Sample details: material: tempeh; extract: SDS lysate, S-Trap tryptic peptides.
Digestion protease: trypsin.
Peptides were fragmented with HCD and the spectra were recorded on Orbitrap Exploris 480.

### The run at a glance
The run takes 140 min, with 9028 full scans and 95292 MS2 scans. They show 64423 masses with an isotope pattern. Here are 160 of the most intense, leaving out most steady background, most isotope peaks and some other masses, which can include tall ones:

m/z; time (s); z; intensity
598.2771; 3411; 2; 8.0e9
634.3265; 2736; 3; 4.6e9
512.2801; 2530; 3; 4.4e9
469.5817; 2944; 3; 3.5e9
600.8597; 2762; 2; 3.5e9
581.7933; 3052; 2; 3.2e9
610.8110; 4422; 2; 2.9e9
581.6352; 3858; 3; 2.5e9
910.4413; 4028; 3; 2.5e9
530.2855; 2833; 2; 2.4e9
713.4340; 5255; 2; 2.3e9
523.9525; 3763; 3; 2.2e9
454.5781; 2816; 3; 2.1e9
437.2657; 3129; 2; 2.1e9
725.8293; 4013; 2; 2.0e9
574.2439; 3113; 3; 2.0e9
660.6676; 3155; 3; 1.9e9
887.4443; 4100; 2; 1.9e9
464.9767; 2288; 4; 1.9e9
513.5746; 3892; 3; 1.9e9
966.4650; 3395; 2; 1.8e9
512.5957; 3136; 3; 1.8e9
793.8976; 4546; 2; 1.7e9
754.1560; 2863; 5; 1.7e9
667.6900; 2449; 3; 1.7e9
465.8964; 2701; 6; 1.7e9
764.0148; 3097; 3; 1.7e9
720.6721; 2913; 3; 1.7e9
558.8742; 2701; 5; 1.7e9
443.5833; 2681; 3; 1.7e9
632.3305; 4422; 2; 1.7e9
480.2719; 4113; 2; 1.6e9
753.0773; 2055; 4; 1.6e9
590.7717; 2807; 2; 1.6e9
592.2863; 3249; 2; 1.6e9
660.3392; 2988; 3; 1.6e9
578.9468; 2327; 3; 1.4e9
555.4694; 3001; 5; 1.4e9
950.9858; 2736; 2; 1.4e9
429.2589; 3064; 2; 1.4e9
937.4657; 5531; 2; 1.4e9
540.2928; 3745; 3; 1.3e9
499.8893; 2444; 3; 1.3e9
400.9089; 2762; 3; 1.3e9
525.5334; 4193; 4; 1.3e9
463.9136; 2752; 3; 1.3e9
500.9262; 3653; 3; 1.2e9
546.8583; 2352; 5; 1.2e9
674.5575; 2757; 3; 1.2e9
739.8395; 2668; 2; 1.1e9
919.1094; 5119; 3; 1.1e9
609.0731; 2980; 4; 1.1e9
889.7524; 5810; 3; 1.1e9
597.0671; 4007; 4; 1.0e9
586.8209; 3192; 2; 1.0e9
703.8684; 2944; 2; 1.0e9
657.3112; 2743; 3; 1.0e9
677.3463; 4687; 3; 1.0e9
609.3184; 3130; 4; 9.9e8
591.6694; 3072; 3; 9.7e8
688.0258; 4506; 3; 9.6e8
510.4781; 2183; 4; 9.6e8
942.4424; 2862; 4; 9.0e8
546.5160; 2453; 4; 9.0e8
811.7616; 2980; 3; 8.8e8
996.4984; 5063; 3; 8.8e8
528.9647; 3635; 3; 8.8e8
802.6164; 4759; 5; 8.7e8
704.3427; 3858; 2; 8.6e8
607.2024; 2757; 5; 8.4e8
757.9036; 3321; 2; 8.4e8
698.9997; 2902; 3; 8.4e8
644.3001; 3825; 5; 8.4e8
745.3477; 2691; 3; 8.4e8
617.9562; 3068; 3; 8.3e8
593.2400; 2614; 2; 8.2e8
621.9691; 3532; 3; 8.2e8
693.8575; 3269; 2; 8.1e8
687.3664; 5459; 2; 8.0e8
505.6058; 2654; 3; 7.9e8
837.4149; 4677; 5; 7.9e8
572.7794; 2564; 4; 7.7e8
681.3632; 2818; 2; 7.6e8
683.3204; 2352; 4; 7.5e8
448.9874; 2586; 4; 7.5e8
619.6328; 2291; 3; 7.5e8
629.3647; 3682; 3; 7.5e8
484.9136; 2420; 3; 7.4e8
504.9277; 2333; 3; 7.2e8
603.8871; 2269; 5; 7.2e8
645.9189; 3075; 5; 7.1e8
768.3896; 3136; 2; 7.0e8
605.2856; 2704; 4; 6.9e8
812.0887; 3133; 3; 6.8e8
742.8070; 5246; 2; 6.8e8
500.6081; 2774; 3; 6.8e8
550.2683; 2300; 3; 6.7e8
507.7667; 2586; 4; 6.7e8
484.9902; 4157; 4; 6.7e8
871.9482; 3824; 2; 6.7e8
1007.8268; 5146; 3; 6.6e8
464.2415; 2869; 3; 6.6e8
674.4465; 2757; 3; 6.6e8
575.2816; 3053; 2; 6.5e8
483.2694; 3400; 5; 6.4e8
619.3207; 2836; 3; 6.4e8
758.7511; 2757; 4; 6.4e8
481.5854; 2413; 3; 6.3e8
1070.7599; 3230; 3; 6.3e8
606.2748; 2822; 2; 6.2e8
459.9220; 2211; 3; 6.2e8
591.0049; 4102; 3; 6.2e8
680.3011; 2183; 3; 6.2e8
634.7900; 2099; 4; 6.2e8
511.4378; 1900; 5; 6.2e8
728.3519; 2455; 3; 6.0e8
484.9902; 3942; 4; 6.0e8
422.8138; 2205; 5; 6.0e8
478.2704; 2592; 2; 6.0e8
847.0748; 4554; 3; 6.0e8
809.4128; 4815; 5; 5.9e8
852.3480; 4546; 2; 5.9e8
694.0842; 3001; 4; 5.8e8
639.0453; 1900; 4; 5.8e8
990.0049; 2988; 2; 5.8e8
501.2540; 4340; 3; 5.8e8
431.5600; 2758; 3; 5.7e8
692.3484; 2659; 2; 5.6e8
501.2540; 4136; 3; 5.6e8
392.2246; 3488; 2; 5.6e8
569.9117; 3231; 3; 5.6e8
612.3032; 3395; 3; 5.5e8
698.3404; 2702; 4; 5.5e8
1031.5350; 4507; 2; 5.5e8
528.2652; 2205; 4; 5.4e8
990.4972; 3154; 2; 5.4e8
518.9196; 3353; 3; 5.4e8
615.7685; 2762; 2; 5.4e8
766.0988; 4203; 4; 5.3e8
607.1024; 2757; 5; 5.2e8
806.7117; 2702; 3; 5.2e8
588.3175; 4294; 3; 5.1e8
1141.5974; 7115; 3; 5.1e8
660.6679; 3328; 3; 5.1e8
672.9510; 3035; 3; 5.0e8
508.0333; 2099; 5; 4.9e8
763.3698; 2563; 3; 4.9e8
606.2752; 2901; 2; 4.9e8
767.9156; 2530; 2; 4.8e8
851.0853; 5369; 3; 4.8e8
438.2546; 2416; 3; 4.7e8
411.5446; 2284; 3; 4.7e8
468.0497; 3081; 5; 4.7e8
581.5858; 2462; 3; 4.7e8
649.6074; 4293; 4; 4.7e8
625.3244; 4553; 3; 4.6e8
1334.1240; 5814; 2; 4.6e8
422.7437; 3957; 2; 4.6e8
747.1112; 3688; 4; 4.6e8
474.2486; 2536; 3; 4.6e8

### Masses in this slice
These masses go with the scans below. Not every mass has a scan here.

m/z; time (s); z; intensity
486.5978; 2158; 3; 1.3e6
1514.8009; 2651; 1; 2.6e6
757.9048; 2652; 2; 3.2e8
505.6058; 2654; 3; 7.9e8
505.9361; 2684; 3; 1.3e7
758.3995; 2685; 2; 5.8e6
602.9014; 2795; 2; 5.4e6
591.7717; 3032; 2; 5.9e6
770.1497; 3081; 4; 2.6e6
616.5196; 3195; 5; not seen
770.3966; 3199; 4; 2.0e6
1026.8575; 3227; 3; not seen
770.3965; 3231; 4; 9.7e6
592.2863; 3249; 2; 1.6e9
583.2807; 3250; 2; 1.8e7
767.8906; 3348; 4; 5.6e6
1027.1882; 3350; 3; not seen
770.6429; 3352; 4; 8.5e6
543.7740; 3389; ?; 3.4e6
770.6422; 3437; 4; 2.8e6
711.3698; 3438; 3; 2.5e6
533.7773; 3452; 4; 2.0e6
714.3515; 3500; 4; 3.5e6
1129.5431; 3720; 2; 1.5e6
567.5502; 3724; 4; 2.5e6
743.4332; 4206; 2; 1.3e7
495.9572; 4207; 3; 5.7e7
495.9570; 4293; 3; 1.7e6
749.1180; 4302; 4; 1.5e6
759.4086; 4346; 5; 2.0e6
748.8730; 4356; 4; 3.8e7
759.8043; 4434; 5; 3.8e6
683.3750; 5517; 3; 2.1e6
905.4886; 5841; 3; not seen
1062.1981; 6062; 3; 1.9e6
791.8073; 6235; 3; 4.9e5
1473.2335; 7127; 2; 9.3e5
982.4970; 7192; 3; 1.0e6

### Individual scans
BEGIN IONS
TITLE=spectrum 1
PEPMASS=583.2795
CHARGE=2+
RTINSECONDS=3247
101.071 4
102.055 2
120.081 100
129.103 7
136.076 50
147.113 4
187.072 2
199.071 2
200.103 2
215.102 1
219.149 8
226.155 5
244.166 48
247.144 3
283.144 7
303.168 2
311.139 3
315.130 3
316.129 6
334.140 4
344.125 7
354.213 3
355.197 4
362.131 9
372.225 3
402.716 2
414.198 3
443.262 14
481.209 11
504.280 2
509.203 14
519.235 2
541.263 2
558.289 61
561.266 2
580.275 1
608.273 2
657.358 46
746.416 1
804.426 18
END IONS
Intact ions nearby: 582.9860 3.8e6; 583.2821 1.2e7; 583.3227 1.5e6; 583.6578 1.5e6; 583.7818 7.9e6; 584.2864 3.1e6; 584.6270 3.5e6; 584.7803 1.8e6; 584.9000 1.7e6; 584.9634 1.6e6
Peptide call: ES(-h2o)YFVDAQPK (confidence 0.60); else E(-h2o)SYFVDAQPK (confidence 0.25)
Same sequence; the site is what is uncertain.
Matched peaks (first sequence): 120.081: imm F, 558.289: y5, 136.076: imm Y, 244.166: y2, 657.358: y6, 804.426: y7, 443.262: y4, 509.203: b4, 481.209: a4, 362.131: b3, 219.149: internal-FV-28, 283.144: internal-YF-28, 344.125: b3-18, 129.103: y1-18, 226.155: y2-18, 355.197: y3-17, 101.071: imm Q, 147.113: y1, 334.140: a3, 354.213: y3-18, 247.144: internal-FV, 311.139: internal-YF, 372.225: y3, 315.130: internal-DAQ, 414.198: internal-VDAQ, 102.055: a1, 608.273: b5, 199.071: b2, 541.263: y5-17, 200.103: internal-AQ, 402.716: y7^2+, 187.072: internal-DA, 215.102: internal-VD, 580.275: a5

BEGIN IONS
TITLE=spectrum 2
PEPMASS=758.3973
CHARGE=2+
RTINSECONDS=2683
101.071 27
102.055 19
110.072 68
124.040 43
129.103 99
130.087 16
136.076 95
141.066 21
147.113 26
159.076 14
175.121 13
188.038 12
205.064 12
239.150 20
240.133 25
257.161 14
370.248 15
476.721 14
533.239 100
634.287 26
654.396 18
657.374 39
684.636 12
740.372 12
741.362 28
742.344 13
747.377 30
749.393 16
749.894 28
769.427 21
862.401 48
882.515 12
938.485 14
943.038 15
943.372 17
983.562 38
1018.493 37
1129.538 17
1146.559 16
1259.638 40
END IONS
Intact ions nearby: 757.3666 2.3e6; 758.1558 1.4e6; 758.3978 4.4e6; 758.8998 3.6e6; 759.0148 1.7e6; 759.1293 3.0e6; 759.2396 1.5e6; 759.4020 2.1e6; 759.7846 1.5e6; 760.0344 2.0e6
Peptide call: KQLQGVN(deam)LTPC(cam)EK (confidence 0.99)
Matched peaks: 533.239: y4, 129.103: y1-18, 862.401: y7, 1259.638: y11, 983.562: b9, 1018.493: y9, 747.377: y6, 749.894: precursor-17^2+, 101.071: imm Q, 147.113: y1, 634.287: y5, 240.133: b2-17, 769.427: b7, 239.150: b2-18, 102.055: imm E, 654.396: b6, 1129.538: y10-17, 130.087: y1-17, 1146.559: y10, 749.393: precursor-18^2+, 370.248: b3, 257.161: b2, 882.515: b8

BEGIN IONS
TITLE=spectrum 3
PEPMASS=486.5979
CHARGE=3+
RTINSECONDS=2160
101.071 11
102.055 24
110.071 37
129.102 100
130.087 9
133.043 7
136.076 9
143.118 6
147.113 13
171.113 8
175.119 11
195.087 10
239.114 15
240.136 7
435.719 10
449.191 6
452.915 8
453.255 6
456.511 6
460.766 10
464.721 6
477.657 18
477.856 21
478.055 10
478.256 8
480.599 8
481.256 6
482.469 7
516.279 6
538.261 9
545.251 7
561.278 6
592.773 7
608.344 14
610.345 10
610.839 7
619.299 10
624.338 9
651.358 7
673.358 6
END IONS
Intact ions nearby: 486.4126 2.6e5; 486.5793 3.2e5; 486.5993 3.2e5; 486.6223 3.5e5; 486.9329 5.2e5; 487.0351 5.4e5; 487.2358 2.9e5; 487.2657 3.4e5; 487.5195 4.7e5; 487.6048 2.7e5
Peptide call: THAVEPAKSAFATK (confidence 0.90)
Matched peaks: 129.102: y1-18, 110.071: imm H, 102.055: imm E, 239.114: b2, 147.113: y1, 610.345: y12^2+, 460.766: y9^2+, 538.261: b5, 624.338: y6, 130.087: y1-17, 452.915: y13^3+, 480.599: precursor-18^3+, 516.279: y10-18^2+

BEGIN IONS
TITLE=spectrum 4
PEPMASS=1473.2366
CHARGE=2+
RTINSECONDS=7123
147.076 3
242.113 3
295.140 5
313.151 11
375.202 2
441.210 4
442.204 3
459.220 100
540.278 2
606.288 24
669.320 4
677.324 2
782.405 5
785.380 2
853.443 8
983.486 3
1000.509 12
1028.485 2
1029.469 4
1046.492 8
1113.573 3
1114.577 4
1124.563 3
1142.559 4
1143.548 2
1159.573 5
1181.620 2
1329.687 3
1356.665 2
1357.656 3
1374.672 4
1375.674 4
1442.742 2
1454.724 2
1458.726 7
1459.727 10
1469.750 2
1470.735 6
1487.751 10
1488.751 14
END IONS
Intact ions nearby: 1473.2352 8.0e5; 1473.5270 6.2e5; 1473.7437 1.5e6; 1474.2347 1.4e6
Peptide call: NFLAGSQDNVISQIPSQVQELAFPGSAQ (confidence 0.90)
Matched peaks: 459.220: y5, 606.288: y6, 1488.751: b14 M+1, 313.151: internal-PSQ, 1459.727: y14 M+1, 1487.751: b14, 1046.492: b10, 1458.726: y14, 1470.735: b14-17, 1159.573: b11, 295.140: internal-PSQ-18, 669.320: internal-PSQVQE, 1375.674: b13 M+1, 1029.469: b10-17, 1374.672: b13, 441.210: y5-18, 242.113: internal-PGS, 147.076: y1, 540.278: internal-PSQVQ, 1356.665: b13-18, 677.324: y7, 1028.485: b10-18, 1469.750: b14-18, 375.202: b3

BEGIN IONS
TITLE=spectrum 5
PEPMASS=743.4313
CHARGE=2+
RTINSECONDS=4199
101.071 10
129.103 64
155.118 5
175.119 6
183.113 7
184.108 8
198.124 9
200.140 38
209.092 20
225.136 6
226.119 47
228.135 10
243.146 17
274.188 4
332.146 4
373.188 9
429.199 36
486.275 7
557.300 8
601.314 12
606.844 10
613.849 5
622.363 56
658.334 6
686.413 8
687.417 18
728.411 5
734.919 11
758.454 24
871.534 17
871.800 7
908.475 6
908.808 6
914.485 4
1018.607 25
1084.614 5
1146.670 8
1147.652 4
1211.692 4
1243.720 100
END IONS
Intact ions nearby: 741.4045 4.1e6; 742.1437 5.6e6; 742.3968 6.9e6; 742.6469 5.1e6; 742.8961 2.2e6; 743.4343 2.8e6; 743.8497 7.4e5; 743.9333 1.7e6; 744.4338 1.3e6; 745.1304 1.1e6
Peptide call: NKPQFLAGAASLLR (confidence 0.99)
Matched peaks: 1243.720: y12, 622.363: y12^2+, 226.119: b2-17, 1018.607: y10, 758.454: y8, 687.417: y7, 243.146: b2, 871.534: y9, 734.919: precursor-17^2+, 101.071: imm Q, 373.188: internal-PQF, 686.413: y13^2+, 1146.670: y11, 486.275: internal-PQFL, 175.119: y1, 225.136: b2-18, 613.849: y12-17^2+, 728.411: b6

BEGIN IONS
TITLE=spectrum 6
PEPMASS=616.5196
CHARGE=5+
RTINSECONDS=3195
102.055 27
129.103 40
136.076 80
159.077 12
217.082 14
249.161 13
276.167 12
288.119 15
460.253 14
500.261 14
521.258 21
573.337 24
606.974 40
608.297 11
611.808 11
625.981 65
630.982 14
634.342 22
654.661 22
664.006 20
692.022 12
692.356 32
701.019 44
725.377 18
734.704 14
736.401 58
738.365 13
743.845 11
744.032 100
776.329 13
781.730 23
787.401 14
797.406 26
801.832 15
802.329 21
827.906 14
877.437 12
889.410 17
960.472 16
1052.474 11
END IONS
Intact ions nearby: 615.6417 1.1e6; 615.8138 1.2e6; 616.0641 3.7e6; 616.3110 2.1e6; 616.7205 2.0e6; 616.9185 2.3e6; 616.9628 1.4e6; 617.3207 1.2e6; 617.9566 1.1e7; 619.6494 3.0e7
Peptide call: C(cam)TLNRNALRRPSYTN(deam)GPQEIYIQQGK (confidence 0.25)
Matched peaks: 744.032: b19^3+, 136.076: imm Y, 625.981: b16^3+, 736.401: y6, 701.019: b18^3+, 129.103: y1-18, 606.974: b15^3+, 102.055: imm E, 573.337: y5, 781.730: b20^3+, 460.253: y4, 217.082: internal-TN(deam)

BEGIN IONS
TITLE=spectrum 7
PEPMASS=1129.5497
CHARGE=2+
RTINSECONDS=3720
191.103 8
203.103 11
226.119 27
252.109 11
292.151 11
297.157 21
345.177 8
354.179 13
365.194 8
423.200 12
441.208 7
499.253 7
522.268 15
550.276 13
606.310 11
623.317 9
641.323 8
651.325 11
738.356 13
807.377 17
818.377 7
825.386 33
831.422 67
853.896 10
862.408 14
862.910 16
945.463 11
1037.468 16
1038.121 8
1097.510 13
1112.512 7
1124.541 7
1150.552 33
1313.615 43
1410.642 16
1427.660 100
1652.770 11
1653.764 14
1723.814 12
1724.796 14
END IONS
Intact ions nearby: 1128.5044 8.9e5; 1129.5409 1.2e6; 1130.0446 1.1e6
Peptide call: HNIGQTSSPDIYNPQAGSVTTA (confidence 0.90)
Matched peaks: 1427.660: b13, 831.422: y9, 1313.615: b12, 825.386: b8, 1150.552: b11, 226.119: internal-PQ, 297.157: internal-PQA, 807.377: b8-18, 862.910: b16^2+ M+1, 1410.642: b13-17, 1037.468: b10, 862.408: b16^2+, 1653.764: b15 M+1, 550.276: b5, 354.179: internal-PQAG, 738.356: b7, 1723.814: b16, 292.151: y3, 1652.770: b15, 945.463: y10, 203.103: internal-TT, 651.325: b6, 252.109: b2, 606.310: y7, 853.896: b16-17^2+, 191.103: y2, 365.194: b3, 345.177: internal-GSVT, 441.208: internal-PQAGS, 818.377: b15-17^2+

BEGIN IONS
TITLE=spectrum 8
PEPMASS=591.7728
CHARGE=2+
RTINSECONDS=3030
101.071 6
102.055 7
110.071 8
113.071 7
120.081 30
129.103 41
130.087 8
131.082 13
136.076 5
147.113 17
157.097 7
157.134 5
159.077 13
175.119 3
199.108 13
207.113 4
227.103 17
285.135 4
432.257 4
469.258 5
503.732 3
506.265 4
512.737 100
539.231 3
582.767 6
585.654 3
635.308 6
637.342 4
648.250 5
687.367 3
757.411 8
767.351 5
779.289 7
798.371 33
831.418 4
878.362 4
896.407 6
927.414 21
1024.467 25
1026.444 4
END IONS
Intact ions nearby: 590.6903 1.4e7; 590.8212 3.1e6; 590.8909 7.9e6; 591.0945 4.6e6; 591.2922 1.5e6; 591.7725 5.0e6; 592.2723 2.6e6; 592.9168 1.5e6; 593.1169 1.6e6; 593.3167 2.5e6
Peptide call: GTPEYEEMVK (confidence 0.99)
Matched peaks: 512.737: y8^2+, 129.103: y1-18, 798.371: y6, 1024.467: y8, 927.414: y7, 147.113: y1, 227.103: internal-PE, 131.082: a2, 199.108: internal-TP, 159.077: b2, 130.087: y1-17, 102.055: imm E, 779.289: internal-PEYEEM, 635.308: y5, 582.767: precursor-18^2+, 136.076: imm Y, 648.250: internal-PEYEE, 506.265: y4, 503.732: y8-18^2+

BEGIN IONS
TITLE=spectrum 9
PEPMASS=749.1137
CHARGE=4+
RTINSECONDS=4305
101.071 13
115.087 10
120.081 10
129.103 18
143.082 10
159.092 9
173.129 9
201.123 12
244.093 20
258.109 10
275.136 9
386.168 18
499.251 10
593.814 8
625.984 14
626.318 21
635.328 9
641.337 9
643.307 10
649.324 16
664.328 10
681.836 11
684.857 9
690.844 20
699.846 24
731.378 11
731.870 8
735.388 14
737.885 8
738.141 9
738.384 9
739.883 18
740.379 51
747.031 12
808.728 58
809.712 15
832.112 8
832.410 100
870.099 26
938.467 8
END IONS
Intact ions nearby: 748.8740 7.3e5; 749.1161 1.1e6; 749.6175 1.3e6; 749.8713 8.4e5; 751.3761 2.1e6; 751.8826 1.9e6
Peptide call: AADQIAGQTFN(deam)DVGRFDEEGVVNVERR (confidence 0.55); else AADQIAGQ(deam)TFNDVGRFDEEGVVNVERR (confidence 0.20); else AADQIAGQTFNDVGRFDEEGVVNVERR at M+1 (confidence 0.10)
Matched peaks (first sequence): 832.410: y22^3+, 808.728: y21^3+, 870.099: y23^3+, 626.318: y16^3+ M+1, 244.093: internal-DQ, 386.168: b4, 625.984: y16^3+, 101.071: imm Q, 747.031: y19^3+, 499.251: b5, 143.082: b2, 664.328: y17^3+, 115.087: a2, 120.081: imm F, 258.109: b3, 938.467: y16^2+, 593.814: y10^2+

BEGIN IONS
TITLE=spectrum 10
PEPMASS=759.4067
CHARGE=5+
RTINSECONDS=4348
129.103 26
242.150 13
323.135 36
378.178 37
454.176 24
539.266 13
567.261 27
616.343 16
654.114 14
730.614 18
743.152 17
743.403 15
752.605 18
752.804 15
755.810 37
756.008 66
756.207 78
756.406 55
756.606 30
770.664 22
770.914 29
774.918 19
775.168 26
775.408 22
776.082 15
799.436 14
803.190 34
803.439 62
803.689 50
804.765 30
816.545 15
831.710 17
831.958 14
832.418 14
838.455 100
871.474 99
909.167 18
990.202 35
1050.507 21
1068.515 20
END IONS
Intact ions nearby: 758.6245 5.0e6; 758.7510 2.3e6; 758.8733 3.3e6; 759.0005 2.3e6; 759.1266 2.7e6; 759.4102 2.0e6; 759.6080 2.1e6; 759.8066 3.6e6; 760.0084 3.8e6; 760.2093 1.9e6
Peptide call: QPNMILQGDAIVTSSGKLQLNKVDENGTPKPSSLGR (confidence 0.60)
Matched peaks: 838.455: y24^3+, 871.474: y25^3+, 756.207: precursor-17^5+ M+1, 756.008: precursor-17^5+, 756.406: precursor-17^5+ M+2, 755.810: precursor-18^5+, 323.135: b3-17, 990.202: y29^3+, 756.606: precursor-17^5+ M+3, 804.765: y23^3+, 567.261: b5-17, 454.176: b4-17, 1050.507: b10-18, 1068.515: b10, 909.167: y26^3+, 616.343: y6, 242.150: internal-LQ

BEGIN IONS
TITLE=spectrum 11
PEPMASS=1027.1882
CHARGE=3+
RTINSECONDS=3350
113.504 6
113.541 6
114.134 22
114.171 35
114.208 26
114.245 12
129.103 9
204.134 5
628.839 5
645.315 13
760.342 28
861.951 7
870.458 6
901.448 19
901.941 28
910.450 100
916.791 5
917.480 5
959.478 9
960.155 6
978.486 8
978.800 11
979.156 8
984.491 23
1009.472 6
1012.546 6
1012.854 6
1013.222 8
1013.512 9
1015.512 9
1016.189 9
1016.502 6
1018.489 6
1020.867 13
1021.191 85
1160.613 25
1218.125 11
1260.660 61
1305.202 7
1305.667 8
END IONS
Peptide call: C(cam)TLNRN(deam)ALRRPSYTN(deam)GPQEIYIQQGK (confidence 0.60)
Matched peaks: 910.450: b15^2+, 1021.191: precursor-18^3+, 1260.660: y11, 901.941: b15-17^2+, 760.342: b6, 1160.613: y20^2+, 901.448: b15-18^2+, 645.315: b5, 1218.125: y21^2+, 129.103: y1-18, 978.486: b17-18^2+, 204.134: y2, 628.839: b10^2+

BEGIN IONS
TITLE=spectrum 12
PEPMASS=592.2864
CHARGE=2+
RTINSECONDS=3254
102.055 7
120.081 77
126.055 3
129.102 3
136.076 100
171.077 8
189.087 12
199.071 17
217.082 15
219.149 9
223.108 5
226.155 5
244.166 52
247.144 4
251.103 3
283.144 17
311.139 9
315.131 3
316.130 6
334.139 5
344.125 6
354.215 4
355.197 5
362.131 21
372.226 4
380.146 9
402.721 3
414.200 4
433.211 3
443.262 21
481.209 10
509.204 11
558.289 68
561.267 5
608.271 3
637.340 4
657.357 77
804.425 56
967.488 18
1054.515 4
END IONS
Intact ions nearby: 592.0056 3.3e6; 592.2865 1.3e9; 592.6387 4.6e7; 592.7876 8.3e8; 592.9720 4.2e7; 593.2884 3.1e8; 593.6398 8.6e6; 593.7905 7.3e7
Peptide call: ESYFVDAQPK (confidence 0.99)
Matched peaks: 136.076: imm Y, 120.081: imm F, 657.357: y6, 558.289: y5, 804.425: y7, 244.166: y2, 362.131: b3-18, 443.262: y4, 967.488: y8, 283.144: internal-YF-28, 199.071: b2-18, 217.082: b2, 189.087: a2, 509.204: b4-18, 380.146: b3, 219.149: internal-FV-28, 311.139: internal-YF, 102.055: a1, 223.108: internal-SY-28, 355.197: y3-17, 226.155: y2-18, 372.226: y3, 354.215: y3-18, 247.144: internal-FV, 414.200: internal-VDAQ, 1054.515: y9, 315.131: internal-DAQ, 433.211: internal-FVDA, 129.102: y1-18, 251.103: internal-SY, 402.721: y7^2+, 608.271: b5-18

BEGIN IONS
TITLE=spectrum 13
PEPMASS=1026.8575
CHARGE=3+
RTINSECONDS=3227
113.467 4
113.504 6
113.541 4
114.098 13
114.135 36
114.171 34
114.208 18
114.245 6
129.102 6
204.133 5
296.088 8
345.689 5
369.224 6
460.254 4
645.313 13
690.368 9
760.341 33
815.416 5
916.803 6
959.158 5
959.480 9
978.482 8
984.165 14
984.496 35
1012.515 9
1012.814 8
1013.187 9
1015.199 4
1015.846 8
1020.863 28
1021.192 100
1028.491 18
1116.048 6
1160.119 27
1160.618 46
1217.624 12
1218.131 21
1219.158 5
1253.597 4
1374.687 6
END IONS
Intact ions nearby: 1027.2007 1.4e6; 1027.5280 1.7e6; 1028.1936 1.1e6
Peptide call: C(cam)TLNRN(deam)ALRRPSYTNGPQEIYIQQGK (confidence 0.60)
Matched peaks: 1021.192: precursor-17^3+, 1160.618: y20^2+ M+1, 760.341: b6, 1020.863: precursor-18^3+, 1160.119: y20^2+, 1218.131: y21^2+ M+1, 645.313: b5, 1217.624: y21^2+, 978.482: b17-17^2+, 129.102: y1-18, 1374.687: y12, 204.133: y2, 1253.597: b21^2+, 460.254: y4

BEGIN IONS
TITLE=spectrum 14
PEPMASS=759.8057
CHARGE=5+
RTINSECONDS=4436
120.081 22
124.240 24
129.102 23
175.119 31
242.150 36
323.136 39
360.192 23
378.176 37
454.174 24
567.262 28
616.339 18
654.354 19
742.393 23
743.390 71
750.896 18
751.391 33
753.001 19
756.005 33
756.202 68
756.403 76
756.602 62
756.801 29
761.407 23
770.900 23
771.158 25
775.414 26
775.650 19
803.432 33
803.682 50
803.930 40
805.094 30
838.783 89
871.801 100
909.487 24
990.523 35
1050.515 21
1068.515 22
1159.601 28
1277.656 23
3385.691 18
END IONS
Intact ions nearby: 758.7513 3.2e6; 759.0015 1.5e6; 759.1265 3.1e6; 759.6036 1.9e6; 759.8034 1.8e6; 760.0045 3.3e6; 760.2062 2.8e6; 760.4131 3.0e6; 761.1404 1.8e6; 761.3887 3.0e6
Peptide call: QPNMILQGDAIVTSSGKLQLNKVDEN(deam)GTPKPSSLGR at M+1 (confidence 0.50)
Matched peaks: 871.801: y25^3+, 838.783: y24^3+, 756.403: precursor-17^5+ M+1, 756.202: precursor-17^5+, 756.602: precursor-17^5+ M+2, 323.136: b3-17, 242.150: internal-LQ, 990.523: y29^3+, 756.005: precursor-18^5+, 175.119: y1, 805.094: y23^3+, 756.801: precursor-17^5+ M+3, 567.262: b5-17, 454.174: b4-17, 909.487: y26^3+, 1068.515: b10, 616.339: y6

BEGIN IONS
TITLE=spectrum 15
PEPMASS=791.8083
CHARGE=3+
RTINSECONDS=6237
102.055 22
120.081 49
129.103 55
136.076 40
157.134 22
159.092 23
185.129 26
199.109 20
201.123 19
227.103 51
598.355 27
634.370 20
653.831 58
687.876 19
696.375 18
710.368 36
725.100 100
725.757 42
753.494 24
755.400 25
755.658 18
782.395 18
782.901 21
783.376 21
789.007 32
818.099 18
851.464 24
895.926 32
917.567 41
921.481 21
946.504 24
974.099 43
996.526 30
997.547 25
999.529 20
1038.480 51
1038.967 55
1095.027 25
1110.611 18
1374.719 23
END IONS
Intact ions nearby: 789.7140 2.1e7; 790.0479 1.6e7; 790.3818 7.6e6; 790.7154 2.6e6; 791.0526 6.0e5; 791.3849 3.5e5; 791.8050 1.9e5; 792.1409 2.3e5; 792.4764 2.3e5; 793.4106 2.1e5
Peptide call: LSPELDAAAPVLATLKEPIIIAK (confidence 0.60)
Matched peaks: 725.100: y21^3+, 129.103: y1-18, 974.099: y19^2+, 917.567: y18^2+, 789.007: y15^2+, 753.494: y14^2+, 102.055: imm E, 201.123: b2

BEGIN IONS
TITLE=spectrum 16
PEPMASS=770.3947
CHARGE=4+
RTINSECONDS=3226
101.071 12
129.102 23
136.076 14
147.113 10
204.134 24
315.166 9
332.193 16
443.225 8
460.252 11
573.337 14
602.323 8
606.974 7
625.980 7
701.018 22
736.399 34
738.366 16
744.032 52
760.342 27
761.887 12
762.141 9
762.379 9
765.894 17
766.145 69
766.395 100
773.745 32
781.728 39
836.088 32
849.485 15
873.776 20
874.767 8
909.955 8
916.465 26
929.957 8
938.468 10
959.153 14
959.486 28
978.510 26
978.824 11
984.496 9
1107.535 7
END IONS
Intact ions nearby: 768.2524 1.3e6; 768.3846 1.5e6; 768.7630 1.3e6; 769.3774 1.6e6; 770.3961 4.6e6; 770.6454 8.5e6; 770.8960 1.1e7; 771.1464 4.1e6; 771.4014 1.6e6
Peptide call: C(cam)TLNRN(deam)ALRRPSYTNGPQEIYIQQGK (confidence 0.45); else C(cam)TLNRNALRRPSYTN(deam)GPQEIYIQQGK (confidence 0.25); else C(cam)TLN(deam)RNALRRPSYTNGPQEIYIQQGK (confidence 0.20)
Same sequence; the site is what is uncertain.
Matched peaks (first sequence): 766.395: precursor-17^4+ M+1, 766.145: precursor-17^4+, 744.032: b19^3+, 781.728: b20^3+, 736.399: y6, 836.088: b21^3+, 773.745: y20^3+, 959.486: b24^3+ M+1, 760.342: b6, 916.465: b23^3+, 204.134: y2, 129.102: y1-18, 701.018: b18^3+, 873.776: b22^3+, 765.894: precursor-18^4+, 332.193: y3, 849.485: y7, 959.153: b24^3+, 136.076: imm Y, 573.337: y5, 101.071: imm Q, 460.252: y4, 147.113: y1, 938.468: b16^2+, 315.166: y3-17, 443.225: y4-17, 909.955: b15^2+, 929.957: b16-17^2+, 602.323: y10^2+, 625.980: b16^3+, 606.974: b15^3+

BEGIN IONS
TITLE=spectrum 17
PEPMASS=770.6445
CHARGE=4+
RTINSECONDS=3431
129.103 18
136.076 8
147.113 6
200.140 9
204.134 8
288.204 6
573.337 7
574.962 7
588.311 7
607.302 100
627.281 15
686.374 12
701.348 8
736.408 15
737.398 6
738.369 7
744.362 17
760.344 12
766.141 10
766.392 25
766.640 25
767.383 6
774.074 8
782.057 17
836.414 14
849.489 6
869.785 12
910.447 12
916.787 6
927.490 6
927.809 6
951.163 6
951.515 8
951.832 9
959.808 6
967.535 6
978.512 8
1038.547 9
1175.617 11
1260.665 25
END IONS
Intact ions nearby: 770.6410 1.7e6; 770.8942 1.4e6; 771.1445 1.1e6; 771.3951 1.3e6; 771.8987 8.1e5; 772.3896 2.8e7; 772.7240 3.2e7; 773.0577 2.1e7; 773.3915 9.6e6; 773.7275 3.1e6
Peptide call: C(cam)TLNRN(deam)ALRRPSYTN(deam)GPQEIYIQQGK (confidence 0.60); else C(cam)TLN(deam)RNALRRPSYTN(deam)GPQEIYIQQGK (confidence 0.20)
Same sequence; the site is what is uncertain.
Matched peaks (first sequence): 607.302: b15^3+, 1260.665: y11, 766.392: precursor-17^4+, 766.640: precursor-17^4+ M+1, 129.103: y1-18, 782.057: b20^3+, 744.362: b19^3+, 736.408: y6, 836.414: b21^3+, 760.344: b6, 910.447: b15^2+, 766.141: precursor-18^4+, 774.074: y20^3+, 204.134: y2, 136.076: imm Y, 701.348: b18^3+, 573.337: y5, 147.113: y1, 916.787: b23^3+, 849.489: y7

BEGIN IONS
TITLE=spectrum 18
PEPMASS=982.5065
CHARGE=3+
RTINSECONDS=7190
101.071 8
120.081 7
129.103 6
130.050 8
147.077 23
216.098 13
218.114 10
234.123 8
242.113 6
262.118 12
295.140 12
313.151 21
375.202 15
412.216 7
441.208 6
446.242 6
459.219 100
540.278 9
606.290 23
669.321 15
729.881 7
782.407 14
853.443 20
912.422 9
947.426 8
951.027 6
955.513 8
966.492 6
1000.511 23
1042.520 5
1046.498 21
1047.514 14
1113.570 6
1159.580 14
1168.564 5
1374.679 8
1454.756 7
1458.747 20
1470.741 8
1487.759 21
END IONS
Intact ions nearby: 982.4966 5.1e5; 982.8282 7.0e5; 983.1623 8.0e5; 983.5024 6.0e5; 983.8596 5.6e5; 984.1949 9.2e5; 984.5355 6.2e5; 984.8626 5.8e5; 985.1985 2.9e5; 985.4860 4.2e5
Same neutral mass as scan 4, at another charge. Shared peaks include that scan's b10, b11, b13, b14, y1, y5, y6 and y14.
Peptide call: NFLAGSQDNVISQIPSQVQELAFPGSAQ (confidence 0.90)
Matched peaks: 459.219: y5, 606.290: y6, 147.077: y1, 1487.759: b14, 1046.498: b10, 313.151: internal-PSQ, 1458.747: y14, 375.202: b3, 669.321: internal-PSQVQE, 1159.580: b11, 1047.514: y10, 216.098: internal-SQ, 262.118: b2, 295.140: internal-PSQ-18, 218.114: y2, 540.278: internal-PSQVQ, 1374.679: b13, 101.071: imm Q, 130.050: y1-17, 234.123: a2, 1470.741: b14-17, 947.426: b9, 120.081: imm F, 242.113: internal-PGS, 446.242: b4, 441.208: y5-18

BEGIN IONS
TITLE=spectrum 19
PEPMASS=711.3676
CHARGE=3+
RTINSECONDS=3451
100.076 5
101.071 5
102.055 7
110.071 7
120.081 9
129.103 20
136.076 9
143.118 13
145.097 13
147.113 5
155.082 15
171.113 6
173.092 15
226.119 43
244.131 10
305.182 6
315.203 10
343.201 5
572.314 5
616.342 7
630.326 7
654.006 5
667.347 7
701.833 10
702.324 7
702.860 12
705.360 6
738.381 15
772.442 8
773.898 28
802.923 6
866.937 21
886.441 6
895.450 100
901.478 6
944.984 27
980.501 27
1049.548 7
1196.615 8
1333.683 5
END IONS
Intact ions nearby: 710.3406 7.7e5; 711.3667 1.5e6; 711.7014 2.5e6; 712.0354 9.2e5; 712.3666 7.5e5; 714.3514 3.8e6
Peptide call: ATAVGWAAAHFSAEKTVEGTK (confidence 0.99)
Matched peaks: 895.450: y17^2+, 226.119: b3-18, 773.898: y15^2+, 944.984: y18^2+, 980.501: y19^2+, 866.937: y16^2+, 129.103: y1-18, 155.082: b2-18, 738.381: y14^2+, 173.092: b2, 145.097: a2, 143.118: internal-AV-28, 702.860: y13^2+, 244.131: b3, 315.203: a4, 120.081: imm F, 1196.615: y11, 1049.548: y10, 102.055: imm E, 667.347: y12^2+, 630.326: y18^3+, 110.071: imm H, 705.360: precursor-18^3+, 171.113: internal-AV, 305.182: y3, 886.441: y17-18^2+, 147.113: y1, 343.201: b4, 1333.683: y12, 654.006: y19^3+

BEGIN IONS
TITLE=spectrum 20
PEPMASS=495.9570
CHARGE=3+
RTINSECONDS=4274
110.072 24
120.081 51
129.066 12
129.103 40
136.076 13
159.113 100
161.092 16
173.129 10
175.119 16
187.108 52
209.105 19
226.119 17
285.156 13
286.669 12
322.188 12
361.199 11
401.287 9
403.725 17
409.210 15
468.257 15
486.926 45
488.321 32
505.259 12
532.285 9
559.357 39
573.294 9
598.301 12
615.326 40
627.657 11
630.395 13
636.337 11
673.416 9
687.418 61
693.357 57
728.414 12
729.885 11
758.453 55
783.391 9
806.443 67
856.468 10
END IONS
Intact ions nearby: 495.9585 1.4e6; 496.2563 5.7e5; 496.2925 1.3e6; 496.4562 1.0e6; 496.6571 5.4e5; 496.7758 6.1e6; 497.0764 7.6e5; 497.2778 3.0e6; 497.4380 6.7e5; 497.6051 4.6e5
The same neutral mass as scan 5, at another charge. Recurring here: that scan's b6, y1, y7 and y8.
Peptide call: NKPQFLAGAASLLR (confidence 0.99)
Matched peaks: 687.418: y7, 758.453: y8, 120.081: imm F, 615.326: b5, 559.357: y5, 488.321: y4, 226.119: b2-17, 175.119: y1, 468.257: b4, 630.395: y6, 322.188: b3-18, 728.414: b6, 598.301: b5-17, 856.468: b8, 401.287: y3

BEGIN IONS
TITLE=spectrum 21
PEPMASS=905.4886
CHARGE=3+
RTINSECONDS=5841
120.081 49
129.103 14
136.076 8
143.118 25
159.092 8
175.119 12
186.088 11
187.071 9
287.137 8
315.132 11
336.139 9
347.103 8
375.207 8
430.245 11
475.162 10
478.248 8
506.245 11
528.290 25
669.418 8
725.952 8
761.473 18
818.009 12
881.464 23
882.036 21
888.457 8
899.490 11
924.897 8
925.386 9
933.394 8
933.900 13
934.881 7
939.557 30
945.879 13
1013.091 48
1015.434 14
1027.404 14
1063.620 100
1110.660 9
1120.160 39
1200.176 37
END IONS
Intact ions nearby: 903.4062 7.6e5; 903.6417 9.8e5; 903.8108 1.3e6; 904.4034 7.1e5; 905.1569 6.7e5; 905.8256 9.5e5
Peptide call: AGGEC(cam)LTFDQLALRAPLGQNTVLLR at M+1 (confidence 0.90)
Matched peaks: 1063.620: y19^2+, 120.081: imm F, 1013.091: y18^2+, 1120.160: y20^2+, 1200.176: y21^2+, 939.557: y17^2+, 882.036: y16^2+, 761.473: y14^2+, 175.119: y1, 818.009: y15^2+, 315.132: b4, 186.088: b3, 899.490: precursor-17^3+, 475.162: b5, 1110.660: y10, 187.071: internal-GE, 933.394: b9-18, 669.418: y12^2+, 287.137: a4, 725.952: y13^2+, 347.103: internal-GEC(cam)

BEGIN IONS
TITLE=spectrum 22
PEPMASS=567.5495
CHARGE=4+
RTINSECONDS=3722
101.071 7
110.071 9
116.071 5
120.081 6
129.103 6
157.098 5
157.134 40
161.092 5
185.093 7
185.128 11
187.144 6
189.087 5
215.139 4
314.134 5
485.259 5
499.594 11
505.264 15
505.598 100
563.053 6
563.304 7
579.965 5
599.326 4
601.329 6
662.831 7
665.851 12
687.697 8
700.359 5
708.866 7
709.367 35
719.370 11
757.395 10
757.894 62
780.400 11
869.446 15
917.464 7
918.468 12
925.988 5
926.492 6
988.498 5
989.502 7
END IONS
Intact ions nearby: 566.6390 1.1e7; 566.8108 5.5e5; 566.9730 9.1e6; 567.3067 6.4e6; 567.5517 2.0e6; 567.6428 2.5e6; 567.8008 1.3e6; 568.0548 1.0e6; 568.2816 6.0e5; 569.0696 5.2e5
Peptide call: unassigned

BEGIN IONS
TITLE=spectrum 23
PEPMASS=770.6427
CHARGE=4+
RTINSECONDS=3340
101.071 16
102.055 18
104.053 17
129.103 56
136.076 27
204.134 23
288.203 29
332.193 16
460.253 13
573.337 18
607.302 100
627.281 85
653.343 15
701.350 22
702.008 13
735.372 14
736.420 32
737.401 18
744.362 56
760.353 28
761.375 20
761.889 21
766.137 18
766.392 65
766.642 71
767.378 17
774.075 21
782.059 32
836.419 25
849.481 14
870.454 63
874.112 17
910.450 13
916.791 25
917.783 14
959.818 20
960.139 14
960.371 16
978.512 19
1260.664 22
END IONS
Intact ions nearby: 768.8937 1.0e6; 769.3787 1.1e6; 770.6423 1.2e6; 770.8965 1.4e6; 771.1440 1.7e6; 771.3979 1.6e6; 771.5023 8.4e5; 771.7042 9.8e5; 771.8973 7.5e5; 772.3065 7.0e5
Peptide call: C(cam)TLNRN(deam)ALRRPSYTN(deam)GPQEIYIQQGK (confidence 0.45); else C(cam)TLN(deam)RNALRRPSYTN(deam)GPQEIYIQQGK (confidence 0.30)
Same sequence; the site is what is uncertain.
Matched peaks (first sequence): 607.302: b15^3+, 766.642: precursor-17^4+ M+1, 766.392: precursor-17^4+, 129.103: y1-18, 744.362: b19^3+, 782.059: b20^3+, 760.353: b6, 136.076: imm Y, 836.419: b21^3+, 916.791: b23^3+, 204.134: y2, 701.350: b18^3+, 1260.664: y11, 774.075: y20^3+, 102.055: imm E, 766.137: precursor-18^4+, 573.337: y5, 874.112: b22^3+, 101.071: imm Q, 332.193: y3, 849.481: y7, 910.450: b15^2+, 460.253: y4

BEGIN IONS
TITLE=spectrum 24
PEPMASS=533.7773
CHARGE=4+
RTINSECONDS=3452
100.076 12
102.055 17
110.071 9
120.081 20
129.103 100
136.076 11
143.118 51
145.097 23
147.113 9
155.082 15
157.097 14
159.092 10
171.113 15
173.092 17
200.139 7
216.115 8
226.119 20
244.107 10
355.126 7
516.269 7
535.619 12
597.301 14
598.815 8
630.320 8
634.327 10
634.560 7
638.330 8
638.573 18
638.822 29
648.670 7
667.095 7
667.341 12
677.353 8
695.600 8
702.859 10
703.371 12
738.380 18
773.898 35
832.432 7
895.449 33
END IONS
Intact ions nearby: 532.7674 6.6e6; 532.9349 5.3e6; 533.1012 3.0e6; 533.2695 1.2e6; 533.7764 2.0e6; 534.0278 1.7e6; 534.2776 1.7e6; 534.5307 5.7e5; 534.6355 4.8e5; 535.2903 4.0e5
Same neutral mass as scan 19, at another charge and at about the same time. The peaks in common include scan 19's b2, y1, y12^2+, y13^2+, y14^2+, y15^2+, y17^2+ and y18^3+.
Peptide call: ATAVGWAAAHFSAEKTVEGTK (confidence 0.90)
Matched peaks: 129.103: y1-18, 143.118: internal-AV-28, 773.898: y15^2+, 895.449: y17^2+, 145.097: a2, 226.119: b3-18, 120.081: imm F, 738.380: y14^2+, 102.055: imm E, 173.092: b2, 171.113: internal-AV, 155.082: b2-18, 157.097: internal-VG, 597.301: y17^3+, 667.341: y12^2+, 159.092: imm W, 702.859: y13^2+, 244.107: internal-GW, 110.071: imm H, 147.113: y1, 630.320: y18^3+, 598.815: y11^2+, 216.115: internal-GW-28, 516.269: y15^3+

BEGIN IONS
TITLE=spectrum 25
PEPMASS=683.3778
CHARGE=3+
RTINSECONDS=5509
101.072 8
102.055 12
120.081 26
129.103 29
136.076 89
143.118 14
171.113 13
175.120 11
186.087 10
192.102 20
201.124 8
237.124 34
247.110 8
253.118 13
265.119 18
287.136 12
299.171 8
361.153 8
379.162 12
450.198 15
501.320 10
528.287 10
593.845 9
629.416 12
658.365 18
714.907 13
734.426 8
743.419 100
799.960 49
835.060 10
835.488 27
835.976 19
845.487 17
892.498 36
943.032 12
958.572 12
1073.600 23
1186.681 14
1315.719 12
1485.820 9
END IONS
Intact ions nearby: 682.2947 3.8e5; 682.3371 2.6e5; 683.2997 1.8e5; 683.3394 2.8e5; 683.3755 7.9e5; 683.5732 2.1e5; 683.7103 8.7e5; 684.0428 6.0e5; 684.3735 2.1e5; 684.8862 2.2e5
Peptide call: YTNALGLELDLTDKGLGVR (confidence 0.99)
Matched peaks: 743.419: y14^2+, 136.076: imm Y, 799.960: y15^2+, 892.498: y17^2+, 237.124: a2, 835.488: y16^2+, 1073.600: y10, 658.365: y12^2+, 265.119: b2, 845.487: y8, 450.198: b4, 1186.681: y11, 143.118: internal-LG-28, 714.907: y13^2+, 171.113: internal-LG, 958.572: y9, 629.416: y6, 1315.719: y12, 287.136: internal-TNA, 102.055: imm E, 379.162: b3, 943.032: y18^2+, 175.120: y1, 186.087: internal-NA, 501.320: y5, 593.845: y11^2+, 1485.820: y14, 299.171: internal-NAL, 361.153: b3-18, 247.110: b2-18

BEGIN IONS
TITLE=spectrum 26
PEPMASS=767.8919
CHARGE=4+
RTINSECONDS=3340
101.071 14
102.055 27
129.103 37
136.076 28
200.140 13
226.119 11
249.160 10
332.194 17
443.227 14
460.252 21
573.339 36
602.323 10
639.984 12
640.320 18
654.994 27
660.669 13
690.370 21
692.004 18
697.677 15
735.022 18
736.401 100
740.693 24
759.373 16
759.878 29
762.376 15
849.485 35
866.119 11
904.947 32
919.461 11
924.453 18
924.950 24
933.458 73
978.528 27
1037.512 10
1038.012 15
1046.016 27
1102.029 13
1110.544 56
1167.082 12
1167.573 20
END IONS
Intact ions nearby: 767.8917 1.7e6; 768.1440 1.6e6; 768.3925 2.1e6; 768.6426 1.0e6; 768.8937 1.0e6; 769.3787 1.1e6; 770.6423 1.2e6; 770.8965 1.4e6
Peptide call: C(triox)TLNRNALRRPSYTNGPQEIYIQQGK (confidence 0.30)
Matched peaks: 736.401: y6, 933.458: b16^2+, 1110.544: b19^2+, 129.103: y1-18, 573.339: y5, 849.485: y7, 904.947: b15^2+, 136.076: imm Y, 1046.016: b18^2+, 978.528: y8, 102.055: imm E, 654.994: b17^3+, 924.950: b16-17^2+, 740.693: b19^3+, 460.252: y4, 924.453: b16-18^2+, 332.194: y3, 697.677: b18^3+, 101.071: imm Q, 443.227: y4-17, 1102.029: b19-17^2+, 1167.082: b20^2+, 226.119: internal-PQ, 602.323: y10^2+

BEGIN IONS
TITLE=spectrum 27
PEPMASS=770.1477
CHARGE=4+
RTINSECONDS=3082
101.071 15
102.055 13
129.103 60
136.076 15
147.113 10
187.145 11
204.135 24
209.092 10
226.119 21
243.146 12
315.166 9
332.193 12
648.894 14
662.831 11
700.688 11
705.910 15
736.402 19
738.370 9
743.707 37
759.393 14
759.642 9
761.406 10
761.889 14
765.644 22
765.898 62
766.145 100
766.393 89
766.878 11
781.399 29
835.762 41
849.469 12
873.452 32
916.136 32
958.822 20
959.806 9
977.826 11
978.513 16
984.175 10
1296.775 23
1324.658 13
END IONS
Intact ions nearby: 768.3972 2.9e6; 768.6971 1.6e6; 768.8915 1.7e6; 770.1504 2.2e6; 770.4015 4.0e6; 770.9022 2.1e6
Peptide call: C(cam)TLNRNALRRPSYTNGPQEIYIQQGK (confidence 0.90)
Matched peaks: 766.145: precursor-17^4+ M+1, 766.393: precursor-17^4+ M+2, 765.898: precursor-17^4+, 129.103: y1-18, 835.762: b21^3+, 743.707: b19^3+, 873.452: b22^3+, 916.136: b23^3+, 781.399: b20^3+, 204.135: y2, 765.644: precursor-18^4+, 226.119: internal-PQ, 958.822: b24^3+, 736.402: y6, 978.513: y8, 101.071: imm Q, 136.076: imm Y, 102.055: imm E, 332.193: y3, 977.826: b25^3+, 700.688: b18^3+, 147.113: y1, 738.370: y13^2+, 315.166: y3-17

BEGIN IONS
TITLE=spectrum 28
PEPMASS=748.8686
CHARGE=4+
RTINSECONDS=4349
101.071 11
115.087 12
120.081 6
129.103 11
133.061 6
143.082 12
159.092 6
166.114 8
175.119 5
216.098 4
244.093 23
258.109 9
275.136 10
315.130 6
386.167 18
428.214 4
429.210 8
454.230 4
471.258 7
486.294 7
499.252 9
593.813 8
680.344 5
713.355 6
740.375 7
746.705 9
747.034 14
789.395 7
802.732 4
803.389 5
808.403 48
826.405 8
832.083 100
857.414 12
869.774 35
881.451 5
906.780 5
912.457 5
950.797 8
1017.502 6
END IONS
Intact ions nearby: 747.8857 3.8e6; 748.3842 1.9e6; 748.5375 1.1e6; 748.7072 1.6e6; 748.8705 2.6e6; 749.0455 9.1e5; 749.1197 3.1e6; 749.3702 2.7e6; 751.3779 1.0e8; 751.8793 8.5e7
Peptide call: AADQIAGQTFNDVGRFDEEGVVNVERR (confidence 0.90)
Matched peaks: 832.083: y22^3+, 808.403: y21^3+, 869.774: y23^3+, 244.093: internal-DQ, 386.167: b4, 747.034: y19^3+ M+1, 115.087: a2, 143.082: b2, 101.071: imm Q, 746.705: y19^3+, 258.109: b3, 499.252: b5, 166.114: y2^2+, 593.813: y10^2+, 950.797: y25^3+, 471.258: a5, 789.395: y20^3+, 713.355: y25^4+, 120.081: imm F, 315.130: internal-ADQ, 912.457: y24^3+, 175.119: y1, 216.098: internal-DQ-28, 428.214: internal-ADQI

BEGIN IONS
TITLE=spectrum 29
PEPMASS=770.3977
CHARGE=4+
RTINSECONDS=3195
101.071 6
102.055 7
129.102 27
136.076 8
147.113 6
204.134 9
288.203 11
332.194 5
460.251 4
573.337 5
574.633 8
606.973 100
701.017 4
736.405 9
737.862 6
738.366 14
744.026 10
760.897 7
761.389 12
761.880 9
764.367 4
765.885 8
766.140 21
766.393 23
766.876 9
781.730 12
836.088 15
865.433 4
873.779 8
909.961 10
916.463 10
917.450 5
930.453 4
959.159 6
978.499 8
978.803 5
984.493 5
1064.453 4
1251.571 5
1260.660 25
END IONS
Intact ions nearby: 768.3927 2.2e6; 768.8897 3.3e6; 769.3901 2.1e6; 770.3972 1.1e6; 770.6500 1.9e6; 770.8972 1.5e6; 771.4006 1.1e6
Against scan 27, this peptide measures about 1.00 Da heavier. Recurring here: that scan's y1, y2, y3 and y6. Shifted by that mass, divided by the ion's charge: scan 27's b18^3+ to 701.017, b19^3+ to 744.026, b20^3+ to 781.730, b21^3+ to 836.088, b22^3+ to 873.779.
Peptide call: C(cam)TLNRNALRRPSYTN(deam)GPQEIYIQQGK (confidence 0.65); else C(cam)TLN(deam)RNALRRPSYTNGPQEIYIQQGK (confidence 0.10); else C(cam)TLNRN(deam)ALRRPSYTNGPQEIYIQQGK (confidence 0.10)
Same sequence; the site is what is uncertain.
Matched peaks (first sequence): 606.973: b15^3+, 129.102: y1-18, 1260.660: y11, 766.393: precursor-17^4+ M+1, 766.140: precursor-17^4+, 836.088: b21^3+, 781.730: b20^3+, 744.026: b19^3+, 909.961: b15^2+, 916.463: b23^3+, 736.405: y6, 204.134: y2, 765.885: precursor-18^4+, 873.779: b22^3+, 136.076: imm Y, 102.055: imm E, 959.159: b24^3+, 147.113: y1, 101.071: imm Q, 332.194: y3, 573.337: y5, 701.017: b18^3+, 460.251: y4

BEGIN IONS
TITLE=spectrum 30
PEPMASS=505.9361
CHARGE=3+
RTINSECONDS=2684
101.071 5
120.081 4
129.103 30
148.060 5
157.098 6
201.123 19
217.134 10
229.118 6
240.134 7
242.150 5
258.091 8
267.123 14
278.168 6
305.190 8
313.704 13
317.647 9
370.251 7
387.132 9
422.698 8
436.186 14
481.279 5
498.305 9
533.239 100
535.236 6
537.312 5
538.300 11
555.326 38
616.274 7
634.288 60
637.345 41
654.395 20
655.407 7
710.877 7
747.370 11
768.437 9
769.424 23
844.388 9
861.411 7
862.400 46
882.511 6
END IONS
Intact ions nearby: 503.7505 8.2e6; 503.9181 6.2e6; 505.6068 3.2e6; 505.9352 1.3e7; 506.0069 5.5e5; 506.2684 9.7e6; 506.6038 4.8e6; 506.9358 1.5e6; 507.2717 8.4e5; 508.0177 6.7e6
The same neutral mass as scan 2, in a different charge state and at about the same time. Recurring here: that scan's b6, b7, b8, y4, y5, y6 and y7.
Peptide call: KQLQGVN(deam)LTPC(cam)EK (confidence 0.95)
Matched peaks: 533.239: y4, 634.288: y5, 862.400: y7, 555.326: b5, 129.103: y1-18, 769.424: b7, 654.395: b6, 201.123: internal-N(deam)L-28, 267.123: y4^2+, 436.186: y3, 747.370: y6, 538.300: b5-17, 317.647: y5^2+, 844.388: y7-18, 387.132: internal-PC(cam)E, 498.305: b4, 422.698: y7-18^2+, 258.091: internal-PC(cam), 616.274: y5-18, 240.134: b2-17, 278.168: b5^2+, 229.118: internal-N(deam)L, 157.098: internal-GV, 882.511: b8, 537.312: b5-18, 481.279: b4-17, 101.071: imm Q, 242.150: internal-QL

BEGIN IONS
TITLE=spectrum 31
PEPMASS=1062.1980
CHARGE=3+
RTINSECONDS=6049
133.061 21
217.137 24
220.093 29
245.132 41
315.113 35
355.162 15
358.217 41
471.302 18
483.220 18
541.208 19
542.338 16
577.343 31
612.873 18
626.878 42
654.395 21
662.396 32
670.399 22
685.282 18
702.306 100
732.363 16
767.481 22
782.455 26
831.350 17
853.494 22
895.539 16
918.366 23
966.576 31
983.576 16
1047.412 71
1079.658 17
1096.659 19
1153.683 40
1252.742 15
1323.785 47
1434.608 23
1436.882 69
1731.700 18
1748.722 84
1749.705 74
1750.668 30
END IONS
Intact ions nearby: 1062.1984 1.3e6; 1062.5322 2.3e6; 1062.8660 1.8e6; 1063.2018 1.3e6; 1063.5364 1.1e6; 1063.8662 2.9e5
Peptide call: unidentified

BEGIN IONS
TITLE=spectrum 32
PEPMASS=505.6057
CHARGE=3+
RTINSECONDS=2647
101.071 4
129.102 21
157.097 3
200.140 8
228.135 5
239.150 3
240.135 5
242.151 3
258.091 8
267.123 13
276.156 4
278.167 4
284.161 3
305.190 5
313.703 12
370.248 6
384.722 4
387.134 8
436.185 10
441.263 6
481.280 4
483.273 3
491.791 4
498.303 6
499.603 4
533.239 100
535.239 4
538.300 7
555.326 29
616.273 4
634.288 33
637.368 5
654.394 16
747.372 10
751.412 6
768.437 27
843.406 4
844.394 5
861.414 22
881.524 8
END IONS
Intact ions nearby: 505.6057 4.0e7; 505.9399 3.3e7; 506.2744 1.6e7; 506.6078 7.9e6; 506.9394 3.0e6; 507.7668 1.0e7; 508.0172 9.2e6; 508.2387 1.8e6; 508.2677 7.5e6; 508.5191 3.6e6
Relative to scan 2, this peptide measures about 0.98 Da lighter. Shared peaks include that scan's b3, b6, y4, y5 and y6. Moved by the same mass: scan 2's b7 to 768.437, b8 to 881.524, y7 to 861.414.
Peptide call: KQLQGVNLTPC(cam)EK (confidence 0.99)
Matched peaks: 533.239: y4, 634.288: y5, 555.326: b5, 768.437: b7, 861.414: y7, 129.102: y1-18, 654.394: b6, 267.123: y4^2+, 747.372: y6, 436.185: y3, 881.524: b8, 200.140: internal-NL-28, 258.091: internal-PC(cam), 387.134: internal-PC(cam)E, 538.300: b5-17, 370.248: b3, 751.412: b7-17, 498.303: b4, 441.263: b8^2+, 240.135: b2-17, 637.368: b6-17, 228.135: internal-NL, 844.394: y7-17, 384.722: b7^2+, 276.156: y2, 101.071: imm Q, 616.273: y5-18, 278.167: b5^2+, 499.603: precursor-18^3+, 481.280: b4-17, 843.406: y7-18, 491.791: b9^2+, 483.273: b9-17^2+, 242.151: internal-QL, 239.150: b2-18, 157.097: internal-GV

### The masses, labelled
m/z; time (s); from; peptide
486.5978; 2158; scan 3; THAVEPAKSAFATK
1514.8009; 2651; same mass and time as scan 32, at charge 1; KQLQGVNLTPC(cam)EK
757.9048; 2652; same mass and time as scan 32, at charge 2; KQLQGVNLTPC(cam)EK
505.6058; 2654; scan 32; KQLQGVNLTPC(cam)EK
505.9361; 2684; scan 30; KQLQGVN(deam)LTPC(cam)EK
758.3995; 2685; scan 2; KQLQGVN(deam)LTPC(cam)EK
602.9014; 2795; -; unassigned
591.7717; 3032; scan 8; GTPEYEEMVK
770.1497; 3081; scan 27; C(cam)TLNRNALRRPSYTNGPQEIYIQQGK
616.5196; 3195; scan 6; C(cam)TLNRNALRRPSYTN(deam)GPQEIYIQQGK (only a guess)
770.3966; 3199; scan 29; C(cam)TLNRNALRRPSYTN(deam)GPQEIYIQQGK (site uncertain)
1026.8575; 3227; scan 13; C(cam)TLNRN(deam)ALRRPSYTNGPQEIYIQQGK (uncertain)
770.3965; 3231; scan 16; C(cam)TLNRN(deam)ALRRPSYTNGPQEIYIQQGK (site uncertain)
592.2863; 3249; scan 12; ESYFVDAQPK
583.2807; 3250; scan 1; ES(-h2o)YFVDAQPK (site uncertain)
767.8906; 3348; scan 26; C(triox)TLNRNALRRPSYTNGPQEIYIQQGK (only a guess)
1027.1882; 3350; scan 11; C(cam)TLNRN(deam)ALRRPSYTN(deam)GPQEIYIQQGK (uncertain)
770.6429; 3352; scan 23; C(cam)TLNRN(deam)ALRRPSYTN(deam)GPQEIYIQQGK (only a guess)
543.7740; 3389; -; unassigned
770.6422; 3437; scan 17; C(cam)TLNRN(deam)ALRRPSYTN(deam)GPQEIYIQQGK (uncertain)
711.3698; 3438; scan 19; ATAVGWAAAHFSAEKTVEGTK
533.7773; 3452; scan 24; ATAVGWAAAHFSAEKTVEGTK
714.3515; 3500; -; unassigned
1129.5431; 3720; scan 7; HNIGQTSSPDIYNPQAGSVTTA
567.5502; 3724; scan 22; unassigned
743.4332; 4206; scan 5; NKPQFLAGAASLLR
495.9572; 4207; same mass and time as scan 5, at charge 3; NKPQFLAGAASLLR
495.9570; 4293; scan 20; NKPQFLAGAASLLR
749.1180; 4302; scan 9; AADQIAGQTFN(deam)DVGRFDEEGVVNVERR (modification uncertain)
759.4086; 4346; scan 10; QPNMILQGDAIVTSSGKLQLNKVDENGTPKPSSLGR (uncertain)
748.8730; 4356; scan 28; AADQIAGQTFNDVGRFDEEGVVNVERR
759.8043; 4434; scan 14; QPNMILQGDAIVTSSGKLQLNKVDEN(deam)GTPKPSSLGR at M+1 (uncertain)
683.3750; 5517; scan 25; YTNALGLELDLTDKGLGVR
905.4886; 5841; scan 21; AGGEC(cam)LTFDQLALRAPLGQNTVLLR at M+1
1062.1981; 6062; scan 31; unassigned
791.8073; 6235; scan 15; LSPELDAAAPVLATLKEPIIIAK (uncertain)
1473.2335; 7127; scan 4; NFLAGSQDNVISQIPSQVQELAFPGSAQ
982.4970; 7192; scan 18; NFLAGSQDNVISQIPSQVQELAFPGSAQ